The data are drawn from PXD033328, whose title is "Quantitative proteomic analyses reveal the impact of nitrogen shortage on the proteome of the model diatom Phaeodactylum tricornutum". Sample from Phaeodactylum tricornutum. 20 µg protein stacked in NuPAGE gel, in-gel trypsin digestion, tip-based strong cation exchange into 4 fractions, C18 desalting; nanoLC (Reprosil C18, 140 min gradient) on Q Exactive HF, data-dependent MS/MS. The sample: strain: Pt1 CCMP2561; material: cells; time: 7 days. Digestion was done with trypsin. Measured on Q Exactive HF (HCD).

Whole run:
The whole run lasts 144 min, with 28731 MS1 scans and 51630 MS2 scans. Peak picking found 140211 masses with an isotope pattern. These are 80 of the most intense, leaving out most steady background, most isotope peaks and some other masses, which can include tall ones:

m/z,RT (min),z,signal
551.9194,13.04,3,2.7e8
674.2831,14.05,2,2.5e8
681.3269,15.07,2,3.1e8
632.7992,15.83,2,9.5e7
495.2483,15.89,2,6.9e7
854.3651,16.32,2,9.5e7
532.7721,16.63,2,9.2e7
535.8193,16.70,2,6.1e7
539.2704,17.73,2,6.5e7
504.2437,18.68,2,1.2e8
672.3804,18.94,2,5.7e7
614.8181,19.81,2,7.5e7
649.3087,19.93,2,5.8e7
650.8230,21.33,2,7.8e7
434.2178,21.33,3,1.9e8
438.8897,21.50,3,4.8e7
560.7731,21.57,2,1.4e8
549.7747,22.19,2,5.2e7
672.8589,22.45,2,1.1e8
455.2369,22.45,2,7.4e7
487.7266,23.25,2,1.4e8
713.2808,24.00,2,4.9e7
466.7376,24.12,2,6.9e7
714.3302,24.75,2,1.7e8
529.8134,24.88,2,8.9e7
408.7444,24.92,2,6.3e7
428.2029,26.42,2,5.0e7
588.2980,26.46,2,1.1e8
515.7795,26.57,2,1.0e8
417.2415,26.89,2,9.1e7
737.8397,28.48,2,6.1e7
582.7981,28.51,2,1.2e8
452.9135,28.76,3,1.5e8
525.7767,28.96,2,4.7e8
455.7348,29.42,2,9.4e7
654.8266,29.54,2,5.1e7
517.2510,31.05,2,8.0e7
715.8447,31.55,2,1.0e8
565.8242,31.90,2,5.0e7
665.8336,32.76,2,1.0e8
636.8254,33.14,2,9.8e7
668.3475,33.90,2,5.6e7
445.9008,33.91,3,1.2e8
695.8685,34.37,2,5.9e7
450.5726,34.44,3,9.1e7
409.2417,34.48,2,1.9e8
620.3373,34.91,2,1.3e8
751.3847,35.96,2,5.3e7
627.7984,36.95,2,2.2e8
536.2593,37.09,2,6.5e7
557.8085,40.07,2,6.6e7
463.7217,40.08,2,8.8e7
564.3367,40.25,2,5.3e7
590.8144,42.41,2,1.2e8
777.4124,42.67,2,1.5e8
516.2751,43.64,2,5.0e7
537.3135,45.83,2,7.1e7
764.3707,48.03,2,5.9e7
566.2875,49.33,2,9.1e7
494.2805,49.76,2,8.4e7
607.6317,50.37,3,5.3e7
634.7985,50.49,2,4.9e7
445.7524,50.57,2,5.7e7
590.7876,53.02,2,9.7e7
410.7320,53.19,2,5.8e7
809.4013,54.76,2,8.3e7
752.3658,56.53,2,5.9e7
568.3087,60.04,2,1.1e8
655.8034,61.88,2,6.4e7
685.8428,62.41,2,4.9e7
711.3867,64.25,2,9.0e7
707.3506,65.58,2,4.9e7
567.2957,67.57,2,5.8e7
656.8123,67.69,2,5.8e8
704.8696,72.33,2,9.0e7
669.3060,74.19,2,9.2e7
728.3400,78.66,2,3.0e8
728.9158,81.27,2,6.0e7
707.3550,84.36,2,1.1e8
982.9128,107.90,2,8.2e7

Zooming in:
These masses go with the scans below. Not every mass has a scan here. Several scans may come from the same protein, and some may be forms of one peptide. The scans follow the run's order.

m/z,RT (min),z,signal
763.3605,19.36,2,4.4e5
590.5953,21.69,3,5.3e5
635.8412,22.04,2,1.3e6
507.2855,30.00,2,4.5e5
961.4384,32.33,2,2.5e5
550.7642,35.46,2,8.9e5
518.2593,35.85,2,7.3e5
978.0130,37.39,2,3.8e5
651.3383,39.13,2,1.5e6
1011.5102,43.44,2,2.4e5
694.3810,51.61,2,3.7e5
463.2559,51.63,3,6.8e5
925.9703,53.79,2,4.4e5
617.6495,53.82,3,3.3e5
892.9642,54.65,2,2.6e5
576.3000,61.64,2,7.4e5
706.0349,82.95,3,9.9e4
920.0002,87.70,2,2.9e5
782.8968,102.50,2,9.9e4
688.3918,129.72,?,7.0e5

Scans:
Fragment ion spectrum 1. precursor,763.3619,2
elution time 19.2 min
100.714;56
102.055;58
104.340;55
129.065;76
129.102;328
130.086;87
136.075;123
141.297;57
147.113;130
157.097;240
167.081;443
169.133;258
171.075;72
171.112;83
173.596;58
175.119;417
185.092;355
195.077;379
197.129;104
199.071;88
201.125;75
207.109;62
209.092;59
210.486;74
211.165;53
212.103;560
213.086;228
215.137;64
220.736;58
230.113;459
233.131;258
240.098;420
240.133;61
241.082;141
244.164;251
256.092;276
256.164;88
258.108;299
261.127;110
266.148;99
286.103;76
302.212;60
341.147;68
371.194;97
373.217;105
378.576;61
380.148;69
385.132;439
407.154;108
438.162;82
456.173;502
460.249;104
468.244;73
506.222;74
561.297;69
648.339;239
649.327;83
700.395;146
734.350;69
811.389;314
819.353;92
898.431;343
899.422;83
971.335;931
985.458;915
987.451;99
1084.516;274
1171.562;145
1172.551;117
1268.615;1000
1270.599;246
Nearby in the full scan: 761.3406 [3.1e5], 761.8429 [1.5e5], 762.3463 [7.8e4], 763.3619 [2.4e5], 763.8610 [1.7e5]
Annotated peaks:
imm E	102.055
imm Y	136.075
y1	175.119
a2	230.113
b2-H2O	240.098
b2-NH3	241.082
b2	258.108
int PSVS	371.194
y3	373.217
y4	460.249
y5	561.297
y6	648.339
y7	811.389
y8	898.431
y9	985.458
y10	1084.516
y11	1171.562
y12	1268.615
Putative peptide: QEPSVSSYSTSPTR (99%)

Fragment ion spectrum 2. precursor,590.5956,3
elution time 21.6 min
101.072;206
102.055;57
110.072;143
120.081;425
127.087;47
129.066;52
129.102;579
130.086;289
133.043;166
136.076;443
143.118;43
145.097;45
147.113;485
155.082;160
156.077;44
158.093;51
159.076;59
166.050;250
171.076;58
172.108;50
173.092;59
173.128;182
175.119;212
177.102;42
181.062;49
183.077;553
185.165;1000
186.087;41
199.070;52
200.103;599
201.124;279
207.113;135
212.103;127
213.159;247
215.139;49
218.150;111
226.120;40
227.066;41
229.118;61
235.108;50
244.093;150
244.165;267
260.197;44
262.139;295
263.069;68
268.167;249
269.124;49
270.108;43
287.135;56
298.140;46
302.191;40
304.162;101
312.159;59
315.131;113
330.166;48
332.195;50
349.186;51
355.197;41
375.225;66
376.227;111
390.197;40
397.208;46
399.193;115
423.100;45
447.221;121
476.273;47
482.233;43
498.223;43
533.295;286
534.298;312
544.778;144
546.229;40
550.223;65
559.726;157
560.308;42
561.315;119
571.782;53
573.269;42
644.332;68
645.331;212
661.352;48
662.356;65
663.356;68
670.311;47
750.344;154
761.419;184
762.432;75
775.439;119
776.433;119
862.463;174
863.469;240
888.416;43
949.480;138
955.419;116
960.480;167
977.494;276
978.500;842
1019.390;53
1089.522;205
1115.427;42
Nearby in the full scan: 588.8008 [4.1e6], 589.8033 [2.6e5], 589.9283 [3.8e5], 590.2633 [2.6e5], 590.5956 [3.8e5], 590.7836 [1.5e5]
Annotated peaks:
imm Q	101.072
imm E	102.055
imm H	110.072
imm F	120.081
y1-H2O	129.102
y1-NH3	130.086
imm C(cam)	133.043
y1	147.113
a2	185.165
y3++	200.103
b2	213.159
y2	262.139
y3	399.193
y4-CH4SO	482.233
y4	546.229
Putative peptide: LVATGFC[+57.0215]SQEEM[+15.9949]HDK selected as M+2 (40%); or anything else (60%)

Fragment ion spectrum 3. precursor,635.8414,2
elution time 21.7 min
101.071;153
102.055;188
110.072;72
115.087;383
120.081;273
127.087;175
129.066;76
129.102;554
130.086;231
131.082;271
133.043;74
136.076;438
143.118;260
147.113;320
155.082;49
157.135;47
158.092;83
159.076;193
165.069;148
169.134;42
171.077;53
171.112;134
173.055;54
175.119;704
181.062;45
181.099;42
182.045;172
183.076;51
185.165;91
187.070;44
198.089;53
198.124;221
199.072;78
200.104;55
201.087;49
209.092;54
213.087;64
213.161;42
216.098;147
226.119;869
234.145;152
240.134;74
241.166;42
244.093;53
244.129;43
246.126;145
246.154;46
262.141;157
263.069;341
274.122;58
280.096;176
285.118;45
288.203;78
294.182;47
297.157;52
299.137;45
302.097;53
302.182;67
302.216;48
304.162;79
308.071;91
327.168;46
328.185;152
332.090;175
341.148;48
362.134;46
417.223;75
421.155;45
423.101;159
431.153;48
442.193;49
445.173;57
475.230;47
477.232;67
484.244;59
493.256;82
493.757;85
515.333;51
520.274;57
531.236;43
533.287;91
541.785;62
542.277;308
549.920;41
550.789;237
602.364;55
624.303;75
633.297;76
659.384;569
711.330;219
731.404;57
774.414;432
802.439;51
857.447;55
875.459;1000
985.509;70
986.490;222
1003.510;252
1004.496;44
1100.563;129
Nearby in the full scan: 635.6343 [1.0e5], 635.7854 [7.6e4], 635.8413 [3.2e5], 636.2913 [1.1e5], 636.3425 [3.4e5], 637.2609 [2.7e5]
Annotated peaks:
imm Q	101.071
a2	143.118
y1-NH3	158.092
b2	171.112
y1	175.119
int GSV-H2O	226.119
int GSV	244.129
y2	288.203
int PQT	327.168
int PQTD	442.193
y9-H2O++	493.256
y9-NH3++	493.757
y4	515.333
y10-H2O++	541.785
y10-NH3++	542.277
y10++	550.789
y5	602.364
y6	659.384
y7	774.414
y8-H2O	857.447
y8	875.459
y9-H2O	985.509
y9-NH3	986.490
y9	1003.510
y10	1100.563
Putative peptide: AVPQTDGSVQIR (99%)

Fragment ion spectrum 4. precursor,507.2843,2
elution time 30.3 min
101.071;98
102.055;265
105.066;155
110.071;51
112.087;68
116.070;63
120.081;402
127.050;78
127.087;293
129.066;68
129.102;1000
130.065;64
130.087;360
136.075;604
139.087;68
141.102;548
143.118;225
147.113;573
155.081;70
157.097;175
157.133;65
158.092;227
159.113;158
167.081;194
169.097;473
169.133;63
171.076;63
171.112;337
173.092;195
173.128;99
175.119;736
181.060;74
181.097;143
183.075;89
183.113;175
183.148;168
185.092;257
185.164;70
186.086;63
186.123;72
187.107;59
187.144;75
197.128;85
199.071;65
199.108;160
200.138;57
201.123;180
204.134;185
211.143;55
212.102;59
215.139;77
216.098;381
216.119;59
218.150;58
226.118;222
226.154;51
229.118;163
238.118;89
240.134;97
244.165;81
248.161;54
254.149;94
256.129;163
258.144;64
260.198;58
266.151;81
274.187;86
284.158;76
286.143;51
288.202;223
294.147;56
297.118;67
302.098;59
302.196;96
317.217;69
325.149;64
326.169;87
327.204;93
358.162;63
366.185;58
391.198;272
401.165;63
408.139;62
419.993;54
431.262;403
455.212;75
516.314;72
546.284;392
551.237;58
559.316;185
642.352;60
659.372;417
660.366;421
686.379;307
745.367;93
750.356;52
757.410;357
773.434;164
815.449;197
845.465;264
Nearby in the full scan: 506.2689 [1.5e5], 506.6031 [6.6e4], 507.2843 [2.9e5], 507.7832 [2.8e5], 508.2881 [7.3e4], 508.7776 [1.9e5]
Annotated peaks:
y1-H2O	129.102
y1-NH3	130.087
a2	141.102
y1	147.113
b2	169.097
y2-H2O	186.123
y2-NH3	187.107
y2	204.134
b3-H2O	238.118
b3	256.129
int PSV-H2O	266.151
int PSV	284.158
y3	317.217
y5	431.262
y6	546.284
y7-NH3	642.352
y7	659.372
y9	845.465
Putative peptide: APSVLN[+0.9840]GGLGK (99%)

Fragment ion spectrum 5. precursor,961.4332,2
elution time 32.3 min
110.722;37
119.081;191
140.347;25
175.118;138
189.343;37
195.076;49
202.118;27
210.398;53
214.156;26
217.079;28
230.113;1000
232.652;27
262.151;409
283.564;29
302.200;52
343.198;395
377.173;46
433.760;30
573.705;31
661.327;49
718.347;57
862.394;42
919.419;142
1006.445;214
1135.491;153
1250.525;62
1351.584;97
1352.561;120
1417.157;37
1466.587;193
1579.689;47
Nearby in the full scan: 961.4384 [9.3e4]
Annotated peaks:
y1	175.118
a2	202.118
b2	230.113
y2	262.151
b3	343.198
y3	377.173
y6	661.327
y7	718.347
y9	862.394
y10	919.419
y11	1006.445
y12	1135.491
y13	1250.525
y14	1351.584
y15	1466.587
y16	1579.689
Putative peptide: TQLLDTDESGGSGGNLDSR (90%)

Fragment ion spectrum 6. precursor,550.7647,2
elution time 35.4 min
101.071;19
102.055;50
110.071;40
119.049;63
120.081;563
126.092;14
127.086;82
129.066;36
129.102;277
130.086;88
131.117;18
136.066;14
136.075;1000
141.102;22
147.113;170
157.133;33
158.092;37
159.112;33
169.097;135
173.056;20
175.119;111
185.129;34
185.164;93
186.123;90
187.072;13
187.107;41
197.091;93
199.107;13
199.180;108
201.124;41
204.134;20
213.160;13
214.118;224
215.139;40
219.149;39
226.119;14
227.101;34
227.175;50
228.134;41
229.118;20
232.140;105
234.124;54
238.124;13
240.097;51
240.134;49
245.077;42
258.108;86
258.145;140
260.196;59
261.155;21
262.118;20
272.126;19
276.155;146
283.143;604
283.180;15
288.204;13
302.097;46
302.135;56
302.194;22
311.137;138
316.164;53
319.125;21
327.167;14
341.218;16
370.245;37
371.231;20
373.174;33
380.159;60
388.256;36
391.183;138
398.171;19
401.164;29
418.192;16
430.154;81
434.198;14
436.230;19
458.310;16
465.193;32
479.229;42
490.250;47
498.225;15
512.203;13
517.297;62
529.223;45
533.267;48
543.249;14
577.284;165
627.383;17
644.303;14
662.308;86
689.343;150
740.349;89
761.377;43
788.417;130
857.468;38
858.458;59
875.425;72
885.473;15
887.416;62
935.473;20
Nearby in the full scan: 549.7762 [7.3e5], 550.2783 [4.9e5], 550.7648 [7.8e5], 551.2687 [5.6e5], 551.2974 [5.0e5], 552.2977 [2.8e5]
Annotated peaks:
imm E	102.055
imm F	120.081
y1-H2O	129.102
y1-NH3	130.086
imm Y	136.075
y1	147.113
int SV-CO	159.112
int SV-H2O	169.097
a2	186.123
int SV	187.107
b2-NH3	197.091
b2	214.118
int NF-CO	234.124
int DE	245.077
y2-H2O	258.145
int NF	262.118
y2	276.155
int FY-CO	283.143
int SVD	302.135
int FY	311.137
y3-H2O	373.174
int FYS-H2O	380.159
y3	391.183
int FYS	398.171
y4	490.250
y5	577.284
y6	740.349
y7	887.416
Putative peptide: VNFYSVDEK (99%)

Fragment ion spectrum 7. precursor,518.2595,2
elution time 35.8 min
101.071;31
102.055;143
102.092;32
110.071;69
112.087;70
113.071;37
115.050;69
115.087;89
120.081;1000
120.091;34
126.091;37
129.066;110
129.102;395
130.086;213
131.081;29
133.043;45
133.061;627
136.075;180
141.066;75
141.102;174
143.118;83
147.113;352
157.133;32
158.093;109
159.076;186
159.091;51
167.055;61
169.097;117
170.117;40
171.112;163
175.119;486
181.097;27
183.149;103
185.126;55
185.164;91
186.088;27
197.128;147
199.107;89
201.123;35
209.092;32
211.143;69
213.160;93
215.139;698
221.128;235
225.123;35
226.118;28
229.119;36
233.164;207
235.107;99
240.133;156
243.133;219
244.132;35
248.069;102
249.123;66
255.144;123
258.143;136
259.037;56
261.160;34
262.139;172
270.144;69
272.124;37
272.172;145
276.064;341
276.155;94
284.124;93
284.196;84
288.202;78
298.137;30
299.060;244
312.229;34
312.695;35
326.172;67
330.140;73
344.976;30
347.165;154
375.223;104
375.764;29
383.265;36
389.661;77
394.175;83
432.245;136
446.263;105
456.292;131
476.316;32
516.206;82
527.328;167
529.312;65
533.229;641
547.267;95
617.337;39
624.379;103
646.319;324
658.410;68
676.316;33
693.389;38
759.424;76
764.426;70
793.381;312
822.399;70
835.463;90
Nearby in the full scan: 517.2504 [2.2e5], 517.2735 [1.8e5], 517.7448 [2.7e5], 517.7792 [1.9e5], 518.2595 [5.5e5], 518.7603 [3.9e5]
Annotated peaks:
a1	102.055
imm R-NH3	112.087
imm F	120.081
y1-NH3	158.093
y1	175.119
a2	215.139
b2-H2O	225.123
b2	243.133
y3-NH3	330.140
y3	347.165
y5-NH3	516.206
y5	533.229
y6	646.319
y7	793.381
Putative peptide: EIFIGEGDR (99%)

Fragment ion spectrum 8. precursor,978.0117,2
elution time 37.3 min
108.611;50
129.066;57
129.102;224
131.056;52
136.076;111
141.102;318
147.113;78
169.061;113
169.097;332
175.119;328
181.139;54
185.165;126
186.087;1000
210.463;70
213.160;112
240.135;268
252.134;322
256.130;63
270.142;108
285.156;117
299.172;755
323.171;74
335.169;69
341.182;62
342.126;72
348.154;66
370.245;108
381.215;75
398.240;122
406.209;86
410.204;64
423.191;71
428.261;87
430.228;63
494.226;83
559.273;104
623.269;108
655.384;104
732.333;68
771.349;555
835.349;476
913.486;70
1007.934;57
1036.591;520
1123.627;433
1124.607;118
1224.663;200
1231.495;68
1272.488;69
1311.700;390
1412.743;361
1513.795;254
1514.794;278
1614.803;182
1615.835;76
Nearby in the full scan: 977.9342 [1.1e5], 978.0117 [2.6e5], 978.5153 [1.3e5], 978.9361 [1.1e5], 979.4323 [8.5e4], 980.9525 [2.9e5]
Annotated peaks:
a2	141.102
b2	169.097
y1	175.119
b3	240.135
int PAT-H2O	252.134
int PAT	270.142
int QGV	285.156
b4-H2O	323.171
b4	341.182
y4	428.261
y6	655.384
y10	1036.591
y11	1123.627
y12	1224.663
y13	1311.700
y14	1412.743
y15	1513.795
y15 M+1	1514.794
Putative peptide: APATTTTSTSPQGVNLGPVR (99%)

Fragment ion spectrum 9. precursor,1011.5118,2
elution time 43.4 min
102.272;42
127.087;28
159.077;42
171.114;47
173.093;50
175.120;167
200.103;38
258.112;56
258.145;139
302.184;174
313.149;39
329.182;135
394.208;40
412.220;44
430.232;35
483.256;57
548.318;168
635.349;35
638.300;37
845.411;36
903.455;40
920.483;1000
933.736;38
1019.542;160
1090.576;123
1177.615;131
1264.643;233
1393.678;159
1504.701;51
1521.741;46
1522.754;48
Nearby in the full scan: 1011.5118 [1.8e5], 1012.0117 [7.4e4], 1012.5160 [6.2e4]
Annotated peaks:
b2	159.077
int AV	171.114
int AT	173.093
y1	175.120
int AQ	200.103
b3	258.145
b4	329.182
b5-H2O	412.220
b5	430.232
b6-H2O	483.256
y4	548.318
y5	635.349
b9	845.411
y8-NH3	903.455
y8	920.483
y9	1019.542
y10	1090.576
y11	1177.615
y12	1264.643
y13	1393.678
y14-NH3	1504.701
y14	1521.741
y14 M+1	1522.754
Putative peptide: SAVATAQESSAVPTSSPLYR (99%)

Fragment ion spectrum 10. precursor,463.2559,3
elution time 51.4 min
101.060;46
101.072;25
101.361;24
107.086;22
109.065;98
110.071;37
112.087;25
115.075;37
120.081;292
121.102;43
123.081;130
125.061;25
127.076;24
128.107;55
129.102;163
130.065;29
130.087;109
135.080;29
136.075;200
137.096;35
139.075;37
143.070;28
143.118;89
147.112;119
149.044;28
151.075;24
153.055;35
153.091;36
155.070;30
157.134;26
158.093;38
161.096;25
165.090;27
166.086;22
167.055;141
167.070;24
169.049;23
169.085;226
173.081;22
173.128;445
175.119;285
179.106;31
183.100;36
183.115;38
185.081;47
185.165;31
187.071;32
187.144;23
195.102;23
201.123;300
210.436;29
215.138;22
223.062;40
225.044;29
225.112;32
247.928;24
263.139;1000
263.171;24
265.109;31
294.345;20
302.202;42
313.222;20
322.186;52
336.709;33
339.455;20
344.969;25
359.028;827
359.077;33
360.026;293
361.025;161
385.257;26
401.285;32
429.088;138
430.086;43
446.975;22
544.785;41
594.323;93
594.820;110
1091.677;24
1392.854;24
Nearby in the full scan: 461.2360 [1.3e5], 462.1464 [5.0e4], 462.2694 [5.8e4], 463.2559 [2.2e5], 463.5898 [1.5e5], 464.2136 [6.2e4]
Annotated peaks:
imm R-NH3	112.087
y1-NH3	158.093
a2	173.128
y1	175.119
b2-H2O	183.115
b2	201.123
y5++	336.709
y3	401.285
y9++	544.785
y10++	594.323
y10++ M+1	594.820
Putative peptide: SLVETADRDLLR (90%)

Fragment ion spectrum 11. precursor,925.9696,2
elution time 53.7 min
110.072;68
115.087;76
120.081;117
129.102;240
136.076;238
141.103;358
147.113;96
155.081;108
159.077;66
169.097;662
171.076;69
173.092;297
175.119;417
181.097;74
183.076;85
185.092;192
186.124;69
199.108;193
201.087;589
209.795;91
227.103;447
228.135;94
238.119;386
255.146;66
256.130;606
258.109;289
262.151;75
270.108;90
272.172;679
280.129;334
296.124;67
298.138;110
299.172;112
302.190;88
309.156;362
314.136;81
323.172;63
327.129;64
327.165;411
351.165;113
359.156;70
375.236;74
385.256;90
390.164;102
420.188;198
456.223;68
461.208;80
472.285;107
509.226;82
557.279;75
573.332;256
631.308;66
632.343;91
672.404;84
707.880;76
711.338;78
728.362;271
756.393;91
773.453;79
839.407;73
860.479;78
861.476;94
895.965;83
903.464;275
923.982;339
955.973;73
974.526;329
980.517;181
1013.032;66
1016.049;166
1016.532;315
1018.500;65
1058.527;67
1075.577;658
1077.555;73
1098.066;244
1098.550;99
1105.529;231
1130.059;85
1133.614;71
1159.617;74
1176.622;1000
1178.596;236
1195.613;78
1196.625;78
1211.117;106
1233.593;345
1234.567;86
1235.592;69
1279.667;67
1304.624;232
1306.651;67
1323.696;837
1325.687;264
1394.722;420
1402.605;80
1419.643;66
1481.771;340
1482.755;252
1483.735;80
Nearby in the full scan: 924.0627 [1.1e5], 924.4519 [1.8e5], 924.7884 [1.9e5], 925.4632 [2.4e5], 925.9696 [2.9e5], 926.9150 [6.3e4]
Annotated peaks:
imm F	120.081
a2	173.092
y1	175.119
b2-H2O	183.076
b2	201.087
int PAS-H2O	238.119
y2-NH3	255.146
int PAS	256.130
y2	272.172
b3-H2O	280.129
b3	298.138
int APAS	327.165
b4-H2O	351.165
y3	385.256
y4	472.285
y5	573.332
y6	672.404
y7	773.453
y8	860.479
y8 M+1	861.476
y9	974.526
y10	1075.577
y11	1176.622
y12-NH3	1306.651
y12	1323.696
y13	1394.722
y14	1481.771
Putative peptide: EAPASAFTTNSTVTSIPR selected as M+1 (99%)

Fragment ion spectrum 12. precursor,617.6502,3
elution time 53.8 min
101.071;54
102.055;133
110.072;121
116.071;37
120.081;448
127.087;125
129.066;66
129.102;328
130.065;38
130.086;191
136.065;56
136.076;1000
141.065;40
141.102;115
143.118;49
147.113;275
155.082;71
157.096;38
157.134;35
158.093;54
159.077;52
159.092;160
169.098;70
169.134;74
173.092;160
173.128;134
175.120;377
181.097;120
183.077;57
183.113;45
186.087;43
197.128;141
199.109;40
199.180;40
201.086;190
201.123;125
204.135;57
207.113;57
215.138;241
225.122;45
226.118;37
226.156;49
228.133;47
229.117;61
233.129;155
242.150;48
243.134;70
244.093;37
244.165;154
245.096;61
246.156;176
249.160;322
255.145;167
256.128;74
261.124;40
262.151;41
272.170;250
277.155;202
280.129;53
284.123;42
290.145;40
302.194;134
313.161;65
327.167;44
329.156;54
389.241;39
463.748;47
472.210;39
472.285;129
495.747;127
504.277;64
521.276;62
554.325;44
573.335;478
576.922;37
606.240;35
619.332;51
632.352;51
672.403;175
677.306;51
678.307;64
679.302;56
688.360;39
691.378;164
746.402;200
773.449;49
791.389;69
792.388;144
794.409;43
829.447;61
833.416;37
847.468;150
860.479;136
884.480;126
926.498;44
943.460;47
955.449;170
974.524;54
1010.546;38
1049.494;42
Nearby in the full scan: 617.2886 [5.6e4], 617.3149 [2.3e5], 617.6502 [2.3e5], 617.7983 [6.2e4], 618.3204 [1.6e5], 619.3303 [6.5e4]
Annotated peaks:
a1	102.055
imm F	120.081
y1-NH3	158.093
a2	173.092
y1	175.120
b2-H2O	183.077
b2	201.086
y4-NH3++	228.133
y2-NH3	255.145
int PAS	256.128
y2	272.170
b3-H2O	280.129
int APAS	327.167
y4	472.285
y5	573.335
y6	672.403
y7	773.449
y8	860.479
y9	974.524
Putative peptide: EAPASAFTTNSTVTSIPR selected as M+1 (99%)

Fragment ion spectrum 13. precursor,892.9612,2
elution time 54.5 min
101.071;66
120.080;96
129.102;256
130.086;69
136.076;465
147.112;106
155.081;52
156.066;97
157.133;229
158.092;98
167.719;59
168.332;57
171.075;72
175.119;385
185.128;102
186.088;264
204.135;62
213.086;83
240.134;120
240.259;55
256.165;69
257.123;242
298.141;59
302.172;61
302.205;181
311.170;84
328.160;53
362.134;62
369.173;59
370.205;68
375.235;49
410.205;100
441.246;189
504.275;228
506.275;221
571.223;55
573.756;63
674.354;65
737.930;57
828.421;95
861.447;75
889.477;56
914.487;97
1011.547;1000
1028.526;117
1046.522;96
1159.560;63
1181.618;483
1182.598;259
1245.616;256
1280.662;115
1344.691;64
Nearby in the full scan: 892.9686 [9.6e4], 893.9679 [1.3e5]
Annotated peaks:
a2	157.133
y1-NH3	158.092
y1	175.119
b2	185.128
int AN	186.088
b3	256.165
int ANA	257.123
b4	370.205
y3	375.235
b5	441.246
y4	504.275
y9++	506.275
y8	914.487
y9	1011.547
y11-CH4SO	1181.618
y11	1245.616
y12	1344.691
Putative peptide: AIANAVSM[+15.9949]PPVVDESLR (99%)

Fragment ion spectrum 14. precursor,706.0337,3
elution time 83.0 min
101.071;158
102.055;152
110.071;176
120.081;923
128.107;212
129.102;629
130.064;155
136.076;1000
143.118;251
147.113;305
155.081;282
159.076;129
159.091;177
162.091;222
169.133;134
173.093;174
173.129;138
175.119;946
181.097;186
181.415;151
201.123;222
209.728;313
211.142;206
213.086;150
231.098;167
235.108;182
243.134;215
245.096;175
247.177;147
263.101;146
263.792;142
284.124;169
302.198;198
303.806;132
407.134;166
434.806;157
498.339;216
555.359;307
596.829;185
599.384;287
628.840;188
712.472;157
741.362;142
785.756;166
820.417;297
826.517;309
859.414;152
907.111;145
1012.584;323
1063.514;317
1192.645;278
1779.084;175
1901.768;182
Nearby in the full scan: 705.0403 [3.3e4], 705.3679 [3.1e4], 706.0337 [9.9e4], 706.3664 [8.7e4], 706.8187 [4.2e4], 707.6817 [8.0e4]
Annotated peaks:
imm E	102.055
b2-H2O	155.081
b2	173.093
y1	175.119
b3-H2O	284.124
y4	498.339
y5	599.384
y11++	628.840
y6	712.472
y7	826.517
y9	1012.584
Putative peptide: ATEEGSGILPM[+15.9949]GENLTPLIR selected as M+2 (90%)

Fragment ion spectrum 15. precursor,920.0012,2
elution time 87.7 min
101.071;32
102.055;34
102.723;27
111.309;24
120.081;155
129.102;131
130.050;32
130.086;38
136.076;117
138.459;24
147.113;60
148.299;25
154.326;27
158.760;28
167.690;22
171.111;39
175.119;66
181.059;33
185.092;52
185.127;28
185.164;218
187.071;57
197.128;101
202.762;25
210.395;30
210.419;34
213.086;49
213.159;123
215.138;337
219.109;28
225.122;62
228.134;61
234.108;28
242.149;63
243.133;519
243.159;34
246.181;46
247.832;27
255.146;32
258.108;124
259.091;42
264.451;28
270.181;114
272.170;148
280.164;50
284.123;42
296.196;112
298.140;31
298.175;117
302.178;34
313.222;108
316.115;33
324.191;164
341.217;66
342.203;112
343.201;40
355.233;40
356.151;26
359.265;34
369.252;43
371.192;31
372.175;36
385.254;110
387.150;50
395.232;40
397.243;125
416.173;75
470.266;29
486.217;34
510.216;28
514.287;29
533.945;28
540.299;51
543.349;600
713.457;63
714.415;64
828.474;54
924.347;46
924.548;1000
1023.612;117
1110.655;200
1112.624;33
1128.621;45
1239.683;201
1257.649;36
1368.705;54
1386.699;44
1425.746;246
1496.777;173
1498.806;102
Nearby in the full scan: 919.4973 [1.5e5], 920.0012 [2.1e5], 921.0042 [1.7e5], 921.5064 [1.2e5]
Annotated peaks:
a1	102.055
int VA	171.111
y1	175.119
int LV-CO	185.164
int GE	187.071
int VP	197.128
int LV	213.159
a2	215.138
b2-H2O	225.122
int VAG	228.134
b2	243.133
y2-NH3	255.146
int AGE	258.108
int EE	259.091
y2	272.170
int PIS-H2O	280.164
int PIS	298.175
int GEE	316.115
b3-H2O	324.191
int LVAG	341.217
b3	342.203
y3	385.254
int AGEE	387.150
b4-H2O	395.232
int SVPI	397.243
b5	470.266
int PISLE	540.299
y6	714.415
y8	924.548
y9	1023.612
y10	1110.655
y11	1239.683
y13	1425.746
y14	1496.777
Putative peptide: ELVAGEESVPISLEIPR selected as M+1 (99%)

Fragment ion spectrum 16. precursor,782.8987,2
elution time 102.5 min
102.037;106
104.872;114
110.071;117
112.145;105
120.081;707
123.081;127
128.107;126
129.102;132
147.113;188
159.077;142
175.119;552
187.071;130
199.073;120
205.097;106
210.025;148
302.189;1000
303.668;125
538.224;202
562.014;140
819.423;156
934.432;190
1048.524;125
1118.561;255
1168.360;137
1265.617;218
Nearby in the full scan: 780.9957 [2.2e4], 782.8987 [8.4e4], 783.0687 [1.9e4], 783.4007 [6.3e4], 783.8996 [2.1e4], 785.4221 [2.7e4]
Annotated peaks:
imm F	120.081
a2	159.077
y1	175.119
b2	187.071
y7	819.423
y8	934.432
y10	1118.561
y11	1265.617
Putative peptide: DAIFALDELTSVDR (90%)

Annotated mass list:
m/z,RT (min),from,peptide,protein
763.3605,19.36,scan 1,QEPSVSSYSTSPTR,Heterogeneous nuclear ribonucleoprotein Q acidic domain-containing protein (A0A8J9TKT4)
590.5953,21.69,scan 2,LVATGFC[+57.0215]SQEEM[+15.9949]HDK selected as M+2 (only a guess),"Heterogeneous nuclear ribonucleoprotein Q acidic domain-containing protein (A0A8J9TKT4), if the peptide is right"
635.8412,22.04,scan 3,AVPQTDGSVQIR,Uncharacterized protein (A0A8J9X4N8)
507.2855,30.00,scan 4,APSVLN[+0.9840]GGLGK,Lhcr10
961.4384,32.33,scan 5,TQLLDTDESGGSGGNLDSR,Uncharacterized protein (A0A8J9X4N8)
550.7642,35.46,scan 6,VNFYSVDEK,Purine permease (B7GBV6)
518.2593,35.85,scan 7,EIFIGEGDR,Purine permease (B7GBV6)
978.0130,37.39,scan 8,APATTTTSTSPQGVNLGPVR,Uncharacterized protein (A0A8J9X4N8)
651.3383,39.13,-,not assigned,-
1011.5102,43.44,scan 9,SAVATAQESSAVPTSSPLYR,Uncharacterized protein (A0A8J9X4N8)
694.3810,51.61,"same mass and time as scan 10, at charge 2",SLVETADRDLLR,Uncharacterized protein (A0A8J9X4N8)
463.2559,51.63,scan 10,SLVETADRDLLR,Uncharacterized protein (A0A8J9X4N8)
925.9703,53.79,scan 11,EAPASAFTTNSTVTSIPR selected as M+1,Heterogeneous nuclear ribonucleoprotein Q acidic domain-containing protein (A0A8J9TKT4)
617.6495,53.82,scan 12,EAPASAFTTNSTVTSIPR selected as M+1,Heterogeneous nuclear ribonucleoprotein Q acidic domain-containing protein (A0A8J9TKT4)
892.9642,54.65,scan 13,AIANAVSM[+15.9949]PPVVDESLR,Lhcr10
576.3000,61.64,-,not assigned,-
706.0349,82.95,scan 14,ATEEGSGILPM[+15.9949]GENLTPLIR selected as M+2,Heterogeneous nuclear ribonucleoprotein Q acidic domain-containing protein (A0A8J9TKT4)
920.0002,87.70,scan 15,ELVAGEESVPISLEIPR selected as M+1,Heterogeneous nuclear ribonucleoprotein Q acidic domain-containing protein (A0A8J9TKT4)
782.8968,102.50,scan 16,DAIFALDELTSVDR,Heterogeneous nuclear ribonucleoprotein Q acidic domain-containing protein (A0A8J9TKT4)
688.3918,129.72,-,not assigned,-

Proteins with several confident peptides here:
- Scans 1, 11, 12, 14, 15 and 16: 5 peptides of Heterogeneous nuclear ribonucleoprotein Q acidic domain-containing protein (PTTT1_LOCUS44800, A0A8J9TKT4). These scans cover residues 63-79, 90-121, 202-221 and 253-266 of its 659 residues. Scan 2 may belong here too.
- Scans 3, 5, 8, 9 and 10: 5 peptides of Uncharacterized protein (PTTT1_LOCUS22232, A0A8J9X4N8). These scans cover residues 47-66, 84-115, 140-151 and 227-245 of its 320 residues.
- Scans 4 and 13: 2 peptides of Protein fucoxanthin chlorophyll a/c protein (Lhcr10, B7GCV9). These scans cover residues 110-137 of its 232 residues.
- Scans 6 and 7: 2 peptides of Purine permease (PHATRDRAFT_52619, B7GBV6). These scans cover residues 6-14 and 35-43 of its 593 residues.